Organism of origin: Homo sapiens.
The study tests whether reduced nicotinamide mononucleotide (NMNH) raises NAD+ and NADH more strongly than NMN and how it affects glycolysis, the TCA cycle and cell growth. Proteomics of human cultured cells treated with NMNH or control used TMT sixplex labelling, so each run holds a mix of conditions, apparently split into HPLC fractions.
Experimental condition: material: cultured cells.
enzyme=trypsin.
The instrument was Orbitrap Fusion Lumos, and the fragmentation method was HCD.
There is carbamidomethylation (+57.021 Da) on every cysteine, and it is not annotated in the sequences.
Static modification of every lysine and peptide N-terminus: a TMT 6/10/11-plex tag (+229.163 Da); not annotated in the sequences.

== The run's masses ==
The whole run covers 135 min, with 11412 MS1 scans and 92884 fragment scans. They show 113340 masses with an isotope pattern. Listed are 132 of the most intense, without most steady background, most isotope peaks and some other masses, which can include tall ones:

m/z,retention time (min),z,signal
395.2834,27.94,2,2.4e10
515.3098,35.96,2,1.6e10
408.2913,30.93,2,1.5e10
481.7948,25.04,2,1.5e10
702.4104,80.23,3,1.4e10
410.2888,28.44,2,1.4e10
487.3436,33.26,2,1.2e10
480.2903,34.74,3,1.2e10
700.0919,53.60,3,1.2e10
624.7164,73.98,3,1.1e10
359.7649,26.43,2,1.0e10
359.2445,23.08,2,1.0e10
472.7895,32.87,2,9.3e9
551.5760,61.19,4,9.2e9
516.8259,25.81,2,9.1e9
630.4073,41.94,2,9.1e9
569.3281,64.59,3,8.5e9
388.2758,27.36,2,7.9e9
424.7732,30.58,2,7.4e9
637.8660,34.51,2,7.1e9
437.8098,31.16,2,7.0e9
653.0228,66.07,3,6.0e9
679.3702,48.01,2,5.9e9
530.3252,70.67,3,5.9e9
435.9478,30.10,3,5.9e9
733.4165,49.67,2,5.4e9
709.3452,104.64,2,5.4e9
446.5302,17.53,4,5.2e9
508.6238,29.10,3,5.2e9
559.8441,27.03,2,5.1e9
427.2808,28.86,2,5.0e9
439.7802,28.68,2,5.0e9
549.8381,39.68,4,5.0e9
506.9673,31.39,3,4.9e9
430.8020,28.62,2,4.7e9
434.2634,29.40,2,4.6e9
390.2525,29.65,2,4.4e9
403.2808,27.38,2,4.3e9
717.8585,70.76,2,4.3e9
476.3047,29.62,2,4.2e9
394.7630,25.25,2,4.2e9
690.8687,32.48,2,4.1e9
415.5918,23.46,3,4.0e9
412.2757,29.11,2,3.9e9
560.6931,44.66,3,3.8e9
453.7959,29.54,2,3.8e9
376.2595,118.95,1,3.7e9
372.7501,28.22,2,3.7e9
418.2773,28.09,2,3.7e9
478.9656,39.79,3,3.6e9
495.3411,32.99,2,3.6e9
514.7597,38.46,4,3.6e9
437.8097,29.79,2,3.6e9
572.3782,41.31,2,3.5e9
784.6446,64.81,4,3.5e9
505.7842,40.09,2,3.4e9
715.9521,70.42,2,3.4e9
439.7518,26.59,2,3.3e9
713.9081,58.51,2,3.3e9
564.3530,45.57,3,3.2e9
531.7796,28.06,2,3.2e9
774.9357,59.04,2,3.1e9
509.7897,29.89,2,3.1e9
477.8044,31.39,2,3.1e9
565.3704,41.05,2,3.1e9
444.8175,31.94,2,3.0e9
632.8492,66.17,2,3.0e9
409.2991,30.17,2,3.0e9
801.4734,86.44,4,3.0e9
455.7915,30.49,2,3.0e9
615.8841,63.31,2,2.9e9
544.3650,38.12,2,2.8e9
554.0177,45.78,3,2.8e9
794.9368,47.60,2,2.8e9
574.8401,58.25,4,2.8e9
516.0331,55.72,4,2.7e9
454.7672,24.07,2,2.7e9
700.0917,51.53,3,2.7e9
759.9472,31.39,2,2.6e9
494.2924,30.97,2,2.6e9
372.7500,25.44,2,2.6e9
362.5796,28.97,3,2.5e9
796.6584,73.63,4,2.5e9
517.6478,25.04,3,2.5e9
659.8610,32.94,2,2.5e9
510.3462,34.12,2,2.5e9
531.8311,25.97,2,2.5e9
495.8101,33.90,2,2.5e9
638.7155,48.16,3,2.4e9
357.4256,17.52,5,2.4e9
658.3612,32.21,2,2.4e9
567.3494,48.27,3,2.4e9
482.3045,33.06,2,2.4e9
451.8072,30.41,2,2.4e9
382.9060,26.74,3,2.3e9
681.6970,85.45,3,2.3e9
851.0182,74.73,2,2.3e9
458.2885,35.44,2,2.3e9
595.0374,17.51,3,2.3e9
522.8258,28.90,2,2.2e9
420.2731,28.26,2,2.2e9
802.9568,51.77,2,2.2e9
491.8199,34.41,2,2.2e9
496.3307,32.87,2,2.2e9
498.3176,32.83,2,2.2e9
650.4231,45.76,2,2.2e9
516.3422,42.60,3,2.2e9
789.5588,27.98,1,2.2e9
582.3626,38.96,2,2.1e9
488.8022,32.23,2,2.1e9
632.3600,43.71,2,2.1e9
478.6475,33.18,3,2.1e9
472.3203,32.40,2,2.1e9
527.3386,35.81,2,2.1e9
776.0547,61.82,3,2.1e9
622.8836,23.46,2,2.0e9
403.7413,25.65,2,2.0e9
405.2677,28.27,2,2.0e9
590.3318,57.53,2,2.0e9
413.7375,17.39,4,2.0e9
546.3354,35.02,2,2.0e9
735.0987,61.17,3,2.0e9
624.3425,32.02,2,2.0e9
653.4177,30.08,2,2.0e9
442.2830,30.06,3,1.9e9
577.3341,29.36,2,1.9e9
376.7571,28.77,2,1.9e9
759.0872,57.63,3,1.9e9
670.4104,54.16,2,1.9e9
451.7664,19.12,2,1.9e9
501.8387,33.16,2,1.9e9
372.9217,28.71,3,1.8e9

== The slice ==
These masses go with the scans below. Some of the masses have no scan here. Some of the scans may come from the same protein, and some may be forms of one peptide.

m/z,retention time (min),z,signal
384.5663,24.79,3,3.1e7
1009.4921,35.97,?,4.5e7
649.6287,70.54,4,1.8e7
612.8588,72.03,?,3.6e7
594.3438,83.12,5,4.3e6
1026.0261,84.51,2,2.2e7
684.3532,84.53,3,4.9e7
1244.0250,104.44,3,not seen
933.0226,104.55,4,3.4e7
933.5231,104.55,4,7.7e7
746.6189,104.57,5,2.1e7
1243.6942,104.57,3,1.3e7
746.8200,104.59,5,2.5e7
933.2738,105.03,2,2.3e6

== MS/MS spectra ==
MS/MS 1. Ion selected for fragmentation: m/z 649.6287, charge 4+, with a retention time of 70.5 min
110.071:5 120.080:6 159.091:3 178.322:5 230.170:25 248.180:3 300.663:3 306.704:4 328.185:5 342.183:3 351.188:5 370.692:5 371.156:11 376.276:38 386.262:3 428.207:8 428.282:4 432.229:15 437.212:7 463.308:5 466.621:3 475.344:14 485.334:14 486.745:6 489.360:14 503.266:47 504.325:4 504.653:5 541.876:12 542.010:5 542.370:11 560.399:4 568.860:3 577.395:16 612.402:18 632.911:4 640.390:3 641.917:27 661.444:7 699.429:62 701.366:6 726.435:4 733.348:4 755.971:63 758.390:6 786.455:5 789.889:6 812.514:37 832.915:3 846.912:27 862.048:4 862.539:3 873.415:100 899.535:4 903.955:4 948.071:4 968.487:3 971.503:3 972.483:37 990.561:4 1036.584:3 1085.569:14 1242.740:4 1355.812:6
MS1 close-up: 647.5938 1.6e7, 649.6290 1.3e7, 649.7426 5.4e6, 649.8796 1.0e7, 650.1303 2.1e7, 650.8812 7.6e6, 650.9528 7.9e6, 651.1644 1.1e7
Ions assigned:
immonium H 110.071
whole tag 230.170
y3 2+ 306.704
internal DVL 328.185
internal PTGD 371.156
y1 376.276
y7 3+ 428.282
b2 432.229
y8 3+ 466.621
y2 475.344
y4 2+ 485.334
b3 503.266
y5 2+ 541.876
y10 3+ 542.010
y6 2+ 577.395
y3 612.402
y7-H2O 2+ 632.911
y7 2+ 641.917
y8 2+ 699.429
b5 701.366
y9 2+ 755.971
b6 758.390
y10 2+ 812.514
y11 2+ 862.048
b7 873.415
y13 2+ 948.071
b8 972.483
b9 1085.569
Interpretation: SDAPTGDVLLDEALKHVK (99%)
Protein: Golgi phosphoprotein 3 (GOLPH3, Q9H4A6)

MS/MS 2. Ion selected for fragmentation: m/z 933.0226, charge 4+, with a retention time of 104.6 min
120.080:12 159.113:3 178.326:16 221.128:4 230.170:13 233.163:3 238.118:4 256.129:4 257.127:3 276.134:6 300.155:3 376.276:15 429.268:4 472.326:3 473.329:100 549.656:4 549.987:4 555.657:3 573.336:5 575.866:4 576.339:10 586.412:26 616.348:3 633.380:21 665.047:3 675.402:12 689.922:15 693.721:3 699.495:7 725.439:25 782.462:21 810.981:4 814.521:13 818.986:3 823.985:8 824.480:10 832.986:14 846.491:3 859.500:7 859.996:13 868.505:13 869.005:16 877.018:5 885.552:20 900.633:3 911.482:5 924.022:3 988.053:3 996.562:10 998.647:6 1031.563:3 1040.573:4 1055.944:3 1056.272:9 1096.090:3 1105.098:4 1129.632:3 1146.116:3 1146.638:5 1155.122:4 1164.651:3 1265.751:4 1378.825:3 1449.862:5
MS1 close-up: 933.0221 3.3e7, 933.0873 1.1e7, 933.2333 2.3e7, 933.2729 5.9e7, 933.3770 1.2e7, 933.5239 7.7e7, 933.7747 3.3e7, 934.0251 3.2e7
Ions assigned:
immonium F 120.080
whole tag 230.170
internal QQ 257.127
internal FQ 276.134
internal DLA 300.155
y1 376.276
y2 473.329
b6 2+ 575.866
y3 586.412
b7 2+ 633.380
b8 2+ 689.922
y4 699.495
b9 2+ 725.439
b10 2+ 782.462
y5 814.521
b11-H2O 2+ 823.985
b11-NH3 2+ 824.480
b11 2+ 832.986
b12-H2O 2+ 859.500
b12-NH3 2+ 859.996
b12 2+ 868.505
b12 2+ iso1 869.005
b4 900.633
b13-NH3 2+ 924.022
b14-NH3 2+ 988.053
b14 2+ 996.562
y7 998.647
b15-NH3 2+ 1031.563
b16-NH3 2+ 1096.090
b17-H2O 2+ 1146.116
b17 2+ 1155.122
b7 1265.751
b8 1378.825
b9 1449.862
Interpretation: KVLTYSDLANTAQQSETFQFLADILPK (99%)
Protein: Chromatin accessibility complex protein 1 (CHRAC1, Q9NRG0)

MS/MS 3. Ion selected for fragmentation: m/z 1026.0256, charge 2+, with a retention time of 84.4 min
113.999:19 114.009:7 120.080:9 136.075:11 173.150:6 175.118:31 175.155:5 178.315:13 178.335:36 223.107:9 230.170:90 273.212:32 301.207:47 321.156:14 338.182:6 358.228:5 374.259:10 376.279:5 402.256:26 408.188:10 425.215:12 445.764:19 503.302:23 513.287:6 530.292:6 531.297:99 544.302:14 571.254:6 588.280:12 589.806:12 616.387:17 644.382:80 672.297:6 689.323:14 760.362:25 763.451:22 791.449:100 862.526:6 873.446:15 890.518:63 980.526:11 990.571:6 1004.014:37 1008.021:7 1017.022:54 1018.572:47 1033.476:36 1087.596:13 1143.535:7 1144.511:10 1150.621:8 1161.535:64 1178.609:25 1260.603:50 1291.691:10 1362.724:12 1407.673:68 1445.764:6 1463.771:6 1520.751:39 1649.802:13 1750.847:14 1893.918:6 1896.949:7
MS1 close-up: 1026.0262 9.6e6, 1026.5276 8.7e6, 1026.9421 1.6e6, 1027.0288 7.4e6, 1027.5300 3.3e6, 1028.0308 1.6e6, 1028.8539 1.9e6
Ions assigned:
immonium F 120.080
immonium Y 136.075
y1 175.118
whole tag 230.170
a1 273.212
b1 301.207
y2-NH3 321.156
y2 338.182
a2 374.259
b2 402.256
y3-NH3 408.188
y3 425.215
a3 503.302
b3-H2O 513.287
b3 531.297
y4-NH3 571.254
y4 588.280
a4 616.387
b4 644.382
y5-NH3 672.297
y5 689.323
y6 760.362
a5 763.451
b5 791.449
a6 862.526
y7 873.446
b6 890.518
parent-H2O 2+ 1017.022
b7 1018.572
y8 1033.476
y9-H2O 1143.535
y9-NH3 1144.511
y9 1161.535
b8 1178.609
y10 1260.603
b9 1291.691
b10 1362.724
y11 1407.673
b11-H2O 1445.764
b11 1463.771
y12 1520.751
y13 1649.802
y14 1750.847
Interpretation: ATELFVQCLATYSYR (99%)
Protein: Chromatin accessibility complex protein 1 (CHRAC1, Q9NRG0)

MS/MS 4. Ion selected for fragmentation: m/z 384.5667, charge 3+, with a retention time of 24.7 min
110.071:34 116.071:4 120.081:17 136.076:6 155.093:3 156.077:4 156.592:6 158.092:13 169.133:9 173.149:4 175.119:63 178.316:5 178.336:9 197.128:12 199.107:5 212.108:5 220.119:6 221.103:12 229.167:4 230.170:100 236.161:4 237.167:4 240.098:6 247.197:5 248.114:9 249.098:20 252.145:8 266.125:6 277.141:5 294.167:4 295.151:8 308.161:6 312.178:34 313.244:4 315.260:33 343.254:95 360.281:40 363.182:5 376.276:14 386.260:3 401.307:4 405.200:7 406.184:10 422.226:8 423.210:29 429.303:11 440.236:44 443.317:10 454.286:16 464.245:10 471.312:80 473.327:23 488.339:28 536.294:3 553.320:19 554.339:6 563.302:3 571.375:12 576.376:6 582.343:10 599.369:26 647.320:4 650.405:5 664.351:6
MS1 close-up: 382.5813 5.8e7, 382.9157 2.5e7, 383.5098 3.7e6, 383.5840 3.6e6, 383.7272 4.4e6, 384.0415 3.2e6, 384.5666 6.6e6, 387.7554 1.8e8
Ions assigned:
immonium H 110.071
y2 2+ 156.592
y1-NH3 158.092
y1 175.119
y3-NH3 2+ 212.108
whole tag 230.170
internal QH 266.125
y2-H2O 294.167
y2-NH3 295.151
y2 312.178
a1 315.260
b1 343.254
y3-H2O 422.226
y3-NH3 423.210
y3 440.236
a2 443.317
b2-NH3 454.286
b2 471.312
y4-NH3 536.294
y4 553.320
a3 571.375
b3-NH3 582.343
b3 599.369
y5-NH3 664.351
Interpretation: LQQLQHR (99%)
Protein: ATP-dependent DNA helicase DDX11 (DDX11, Q96FC9) (or a close relative)

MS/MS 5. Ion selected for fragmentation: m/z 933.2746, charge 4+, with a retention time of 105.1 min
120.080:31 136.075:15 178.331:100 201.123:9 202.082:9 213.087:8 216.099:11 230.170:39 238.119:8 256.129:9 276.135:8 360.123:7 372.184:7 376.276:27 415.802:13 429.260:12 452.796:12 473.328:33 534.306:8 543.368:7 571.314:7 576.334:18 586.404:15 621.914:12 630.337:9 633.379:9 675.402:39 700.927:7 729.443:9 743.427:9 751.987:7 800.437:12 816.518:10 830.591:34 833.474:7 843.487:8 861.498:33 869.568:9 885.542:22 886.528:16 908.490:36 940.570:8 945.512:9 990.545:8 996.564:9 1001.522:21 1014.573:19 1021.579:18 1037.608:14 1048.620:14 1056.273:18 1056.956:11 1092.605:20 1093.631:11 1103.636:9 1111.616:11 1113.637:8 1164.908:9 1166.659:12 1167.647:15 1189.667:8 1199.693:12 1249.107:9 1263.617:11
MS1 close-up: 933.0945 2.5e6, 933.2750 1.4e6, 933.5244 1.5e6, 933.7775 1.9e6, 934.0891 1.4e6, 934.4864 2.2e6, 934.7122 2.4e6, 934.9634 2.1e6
Ions assigned:
immonium F 120.080
immonium Y 136.075
whole tag 230.170
y1 376.276
y3 2+ 415.802
b3 543.368
y6 2+ 586.404
y7 2+ 621.914
y9 2+ 751.987
y3 830.591
b6 908.490
b7 1021.579
b8 1092.605
y15-NH3 2+ 1103.636
y16-NH3 2+ 1167.647
Interpretation: VLTYSDLANTAQQSETFQFLADILPKK with an M+1 precursor (85%); alternatively VLTYSDLANTAQQSETFQ[Deamidated]FLADILPKK (5%)
Either deamidation, or the instrument picked a heavier isotope.
Protein: Chromatin accessibility complex protein 1 (CHRAC1, Q9NRG0)

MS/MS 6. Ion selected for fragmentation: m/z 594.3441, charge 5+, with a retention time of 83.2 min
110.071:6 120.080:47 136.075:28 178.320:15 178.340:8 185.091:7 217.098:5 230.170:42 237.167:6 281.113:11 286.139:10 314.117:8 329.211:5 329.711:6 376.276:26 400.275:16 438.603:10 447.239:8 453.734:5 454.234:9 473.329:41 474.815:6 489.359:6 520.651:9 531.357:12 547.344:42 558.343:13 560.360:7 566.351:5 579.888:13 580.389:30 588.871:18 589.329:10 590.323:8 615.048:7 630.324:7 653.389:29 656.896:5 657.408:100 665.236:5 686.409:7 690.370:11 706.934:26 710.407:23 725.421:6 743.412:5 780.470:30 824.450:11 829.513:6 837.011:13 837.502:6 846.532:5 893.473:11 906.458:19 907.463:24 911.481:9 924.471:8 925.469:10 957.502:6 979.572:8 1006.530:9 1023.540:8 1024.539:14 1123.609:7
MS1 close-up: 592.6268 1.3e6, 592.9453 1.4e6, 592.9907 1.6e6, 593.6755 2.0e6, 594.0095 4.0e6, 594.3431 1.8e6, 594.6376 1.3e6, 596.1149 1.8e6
Ions assigned:
immonium H 110.071
immonium F 120.080
immonium Y 136.075
whole tag 230.170
internal N[Deamidated]GI 286.139
y1 376.276
b2 400.275
y7 3+ 438.603
y4 2+ 474.815
y9 3+ 520.651
y5 2+ 531.357
b3 547.344
y10 3+ 558.343
y6 2+ 588.871
y12 3+ 615.048
y13 3+ 653.389
y14 3+ 686.409
y8 2+ 706.934
b4 710.407
y9 2+ 780.470
b5 824.450
y10 2+ 837.011
b6-H2O 893.473
b6 911.481
y13 2+ 979.572
Interpretation: AVFYNSVN[Deamidated]GIIFVHDLTNKK (95%)
Protein: Rab-like protein 3 (RABL3, Q5HYI8)

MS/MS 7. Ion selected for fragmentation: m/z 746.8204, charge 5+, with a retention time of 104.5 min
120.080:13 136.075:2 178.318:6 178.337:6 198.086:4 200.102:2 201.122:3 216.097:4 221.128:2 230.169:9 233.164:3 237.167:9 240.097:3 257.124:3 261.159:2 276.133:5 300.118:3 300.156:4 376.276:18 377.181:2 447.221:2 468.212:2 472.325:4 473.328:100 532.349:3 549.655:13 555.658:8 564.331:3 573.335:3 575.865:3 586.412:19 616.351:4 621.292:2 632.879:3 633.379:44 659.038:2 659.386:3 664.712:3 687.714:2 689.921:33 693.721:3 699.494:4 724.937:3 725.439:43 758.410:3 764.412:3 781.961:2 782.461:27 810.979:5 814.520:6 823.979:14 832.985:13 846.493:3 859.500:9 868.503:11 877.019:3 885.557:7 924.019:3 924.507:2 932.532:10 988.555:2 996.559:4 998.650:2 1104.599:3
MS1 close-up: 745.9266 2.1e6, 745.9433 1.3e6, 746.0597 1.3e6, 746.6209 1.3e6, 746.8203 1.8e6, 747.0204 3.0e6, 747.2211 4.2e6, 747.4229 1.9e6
Ions assigned:
immonium F 120.080
immonium Y 136.075
internal NT-H2O 198.086
internal AQ 200.102
internal NT 216.097
whole tag 230.169
internal FL-CO 233.164
y2 2+ 237.167
internal QQ 257.124
internal FL 261.159
internal FQ 276.133
internal DLA 300.156
y1 376.276
internal TFQ 377.181
internal FLAD 447.221
y2 473.328
b5 2+ 532.349
b6 2+ 575.865
y3 586.412
b7 2+ 633.379
b8 2+ 689.921
y4 699.494
b9 2+ 725.439
b10 2+ 782.461
y5 814.520
b11-H2O 2+ 823.979
b11 2+ 832.985
b12-H2O 2+ 859.500
b12 2+ 868.503
y6 885.557
b13-NH3 2+ 924.019
y14-H2O 2+ 924.507
b13 2+ 932.532
b14 2+ 996.559
y7 998.650
b16 2+ 1104.599
Interpretation: KVLTYSDLANTAQQSETFQFLADILPK with an M+1 precursor (99%)
Protein: Chromatin accessibility complex protein 1 (CHRAC1, Q9NRG0)

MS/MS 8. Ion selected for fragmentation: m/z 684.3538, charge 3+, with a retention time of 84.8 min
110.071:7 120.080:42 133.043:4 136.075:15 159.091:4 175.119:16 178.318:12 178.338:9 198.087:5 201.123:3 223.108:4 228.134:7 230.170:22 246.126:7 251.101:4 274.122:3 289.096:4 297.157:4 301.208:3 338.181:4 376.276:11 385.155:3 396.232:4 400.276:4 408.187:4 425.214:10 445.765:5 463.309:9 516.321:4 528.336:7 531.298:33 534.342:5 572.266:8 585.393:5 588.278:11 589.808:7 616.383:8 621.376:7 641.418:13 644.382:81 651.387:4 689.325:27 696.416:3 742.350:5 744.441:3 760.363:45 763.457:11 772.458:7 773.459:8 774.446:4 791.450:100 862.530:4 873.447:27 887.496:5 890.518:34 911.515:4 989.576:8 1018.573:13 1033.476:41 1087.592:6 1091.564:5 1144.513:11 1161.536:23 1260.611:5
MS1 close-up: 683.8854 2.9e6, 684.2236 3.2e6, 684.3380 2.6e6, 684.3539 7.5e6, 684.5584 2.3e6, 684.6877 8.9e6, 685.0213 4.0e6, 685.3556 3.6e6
Same neutral mass as scan 3, at another charge and at about the same time. Shared peaks include scan 3's y3, y4, y5, y6, y7, y8, y9 and y10.
Ions assigned:
immonium F 120.080
immonium C(cam) 133.043
immonium Y 136.075
y1 175.119
internal YS-CO 223.108
internal VQ 228.134
whole tag 230.170
internal CL-CO 246.126
internal YS 251.101
internal CL 274.122
internal QC 289.096
b1 301.208
y2 338.181
y3-NH3 408.187
y3 425.214
b3 531.298
y9-H2O 2+ 572.266
y4 588.278
a4 616.383
b4 644.382
y5 689.325
y6-H2O 742.350
y6 760.363
a5 763.457
b5 791.450
a6 862.530
y7 873.447
b6 890.518
b7 1018.573
y8 1033.476
y9-NH3 1144.513
y9 1161.536
y10 1260.611
Interpretation: ATELFVQCLATYSYR (99%)
Protein: Chromatin accessibility complex protein 1 (CHRAC1, Q9NRG0)

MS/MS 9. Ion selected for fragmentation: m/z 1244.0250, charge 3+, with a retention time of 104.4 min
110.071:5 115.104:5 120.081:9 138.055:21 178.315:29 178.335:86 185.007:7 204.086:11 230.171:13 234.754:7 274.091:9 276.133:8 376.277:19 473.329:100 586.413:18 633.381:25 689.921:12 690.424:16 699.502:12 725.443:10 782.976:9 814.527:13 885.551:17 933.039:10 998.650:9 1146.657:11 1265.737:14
Ions assigned:
immonium F 120.081
whole tag 230.171
internal FQ 276.133
y1 376.277
y2 473.329
y3 586.413
b7 2+ 633.381
b8 2+ 689.921
b8 2+ iso1 690.424
y4 699.502
b9 2+ 725.443
y5 814.527
y6 885.551
b13 2+ 933.039
y7 998.650
b7 1265.737
Interpretation: KVLTYSDLAN[Deamidated]TAQQSETFQFLADILPK (40%); alternatively KVLTYSDLANTAQ[Deamidated]QSETFQFLADILPK (20%); alternatively KVLTYSDLANTAQQSETFQFLADILPK with an M+1 precursor (20%); alternatively KVLTYSDLANTAQQ[Deamidated]SETFQFLADILPK (5%); alternatively another sequence or form (15%)
Either deamidation, or the instrument picked a heavier isotope.
Protein: Chromatin accessibility complex protein 1 (CHRAC1, Q9NRG0)

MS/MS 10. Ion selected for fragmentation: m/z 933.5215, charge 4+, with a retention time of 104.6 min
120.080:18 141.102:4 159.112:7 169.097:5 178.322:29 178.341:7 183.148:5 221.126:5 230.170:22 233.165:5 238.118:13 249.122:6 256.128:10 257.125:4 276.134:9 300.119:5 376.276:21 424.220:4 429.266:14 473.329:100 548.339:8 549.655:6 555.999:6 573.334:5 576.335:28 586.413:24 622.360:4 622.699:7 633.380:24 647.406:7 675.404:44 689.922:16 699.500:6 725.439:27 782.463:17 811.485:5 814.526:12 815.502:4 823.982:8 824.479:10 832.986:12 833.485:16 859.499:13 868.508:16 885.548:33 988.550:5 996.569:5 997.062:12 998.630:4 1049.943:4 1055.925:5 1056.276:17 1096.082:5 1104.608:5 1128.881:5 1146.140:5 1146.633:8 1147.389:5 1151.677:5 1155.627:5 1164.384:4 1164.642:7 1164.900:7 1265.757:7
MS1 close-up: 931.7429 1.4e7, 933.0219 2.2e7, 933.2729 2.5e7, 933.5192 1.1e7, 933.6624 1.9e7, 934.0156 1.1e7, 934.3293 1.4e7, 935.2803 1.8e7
Ions assigned:
immonium F 120.080
whole tag 230.170
internal TF 249.122
internal QQ 257.125
internal FQ 276.134
y1 376.276
y2 473.329
y3 586.413
b7 2+ 633.380
b8 2+ 689.922
y4 699.500
b9 2+ 725.439
b10 2+ 782.463
y5 814.526
b11-H2O 2+ 823.982
b11-NH3 2+ 824.479
b11 2+ 832.986
b11 2+ iso1 833.485
b12-H2O 2+ 859.499
b12 2+ 868.508
y15-H2O 2+ 988.550
b14 2+ 996.569
b14 2+ iso1 997.062
b16-NH3 2+ 1096.082
b16 2+ 1104.608
b7 1265.757
Interpretation: KVLTYSDLANTAQQSETFQFLADILPK with an M+2 precursor (55%); alternatively KVLTYSDLANTAQQSETFQ[Deamidated]FLADILPK with an M+1 precursor (15%); alternatively KVLTYSDLANTAQQ[Deamidated]SETFQFLADILPK with an M+1 precursor (15%); alternatively KVLTYSDLANTAQ[Deamidated]QSETFQFLADILPK with an M+1 precursor (10%)
Either deamidation, or the instrument picked a heavier isotope.
Protein: Chromatin accessibility complex protein 1 (CHRAC1, Q9NRG0)

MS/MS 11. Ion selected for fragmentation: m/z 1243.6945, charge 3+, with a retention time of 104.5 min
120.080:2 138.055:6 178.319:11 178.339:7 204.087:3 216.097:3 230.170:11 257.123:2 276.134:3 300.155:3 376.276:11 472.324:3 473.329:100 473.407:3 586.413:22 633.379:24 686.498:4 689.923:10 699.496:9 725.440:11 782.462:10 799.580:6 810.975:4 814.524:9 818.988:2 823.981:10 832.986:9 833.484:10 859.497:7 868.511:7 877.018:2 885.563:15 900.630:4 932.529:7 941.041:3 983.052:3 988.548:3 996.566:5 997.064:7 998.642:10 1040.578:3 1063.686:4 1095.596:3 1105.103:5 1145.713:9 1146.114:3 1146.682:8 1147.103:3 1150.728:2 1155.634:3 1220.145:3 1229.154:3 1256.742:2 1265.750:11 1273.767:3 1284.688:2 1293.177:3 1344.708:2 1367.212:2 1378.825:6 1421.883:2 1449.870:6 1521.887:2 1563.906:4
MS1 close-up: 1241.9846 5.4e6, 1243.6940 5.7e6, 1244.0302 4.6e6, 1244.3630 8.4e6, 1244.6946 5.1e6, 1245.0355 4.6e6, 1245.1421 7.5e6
The same neutral mass as scan 2, in a different charge state and at about the same time. The peaks in common include scan 2's b12 2+, b14 2+, y1, y2, y3, y4, y5 and y7.
Ions assigned:
immonium F 120.080
internal NT 216.097
whole tag 230.170
internal QQ 257.123
internal FQ 276.134
internal DLA 300.155
y1 376.276
y2 473.329
y3 586.413
b7 2+ 633.379
b2 686.498
b8 2+ 689.923
y4 699.496
b9 2+ 725.440
b10 2+ 782.462
b3 799.580
y5 814.524
b11-H2O 2+ 823.981
b11 2+ 832.986
b11 2+ iso1 833.484
b12-H2O 2+ 859.497
b12 2+ 868.511
y6 885.563
b4 900.630
b13 2+ 932.529
b14 2+ 996.566
b14 2+ iso1 997.064
y7 998.642
b5 1063.686
b16-H2O 2+ 1095.596
y8 1145.713
b17-H2O 2+ 1146.114
b6 1150.728
b18-NH3 2+ 1220.145
y9-NH3 1256.742
b7 1265.750
y9 1273.767
b8 1378.825
a9 1421.883
b9 1449.870
y11 1521.887
b10 1563.906
Interpretation: KVLTYSDLANTAQQSETFQFLADILPK (99%)
Protein: Chromatin accessibility complex protein 1 (CHRAC1, Q9NRG0)

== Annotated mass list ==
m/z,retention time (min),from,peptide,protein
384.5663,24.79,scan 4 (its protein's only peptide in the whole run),LQQLQHR,DDX11 (or a close relative) (rests on one peptide)
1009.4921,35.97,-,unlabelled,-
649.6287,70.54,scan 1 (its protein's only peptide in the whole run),SDAPTGDVLLDEALKHVK,GOLPH3 (rests on one peptide)
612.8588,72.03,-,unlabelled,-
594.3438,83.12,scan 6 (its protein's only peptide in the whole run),AVFYNSVN[Deamidated]GIIFVHDLTNKK,RABL3 (rests on one peptide)
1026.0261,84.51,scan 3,ATELFVQCLATYSYR,CHRAC1
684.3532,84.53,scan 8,ATELFVQCLATYSYR,CHRAC1
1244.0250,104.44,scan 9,KVLTYSDLAN[Deamidated]TAQQSETFQFLADILPK (uncertain),CHRAC1
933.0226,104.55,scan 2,KVLTYSDLANTAQQSETFQFLADILPK,CHRAC1
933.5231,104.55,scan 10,KVLTYSDLANTAQQSETFQFLADILPK with an M+2 precursor (uncertain),CHRAC1
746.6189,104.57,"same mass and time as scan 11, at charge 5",KVLTYSDLANTAQQSETFQFLADILPK,CHRAC1
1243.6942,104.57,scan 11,KVLTYSDLANTAQQSETFQFLADILPK,CHRAC1
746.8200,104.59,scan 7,KVLTYSDLANTAQQSETFQFLADILPK with an M+1 precursor,CHRAC1
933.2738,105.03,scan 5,VLTYSDLANTAQQSETFQFLADILPKK with an M+1 precursor,CHRAC1

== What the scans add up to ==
- Scans 2, 3, 5, 7, 8, 9, 10 and 11: 3 peptides of Chromatin accessibility complex protein 1 (CHRAC1, Q9NRG0). These scans cover residues 48-62 and 70-97 of its 131 residues.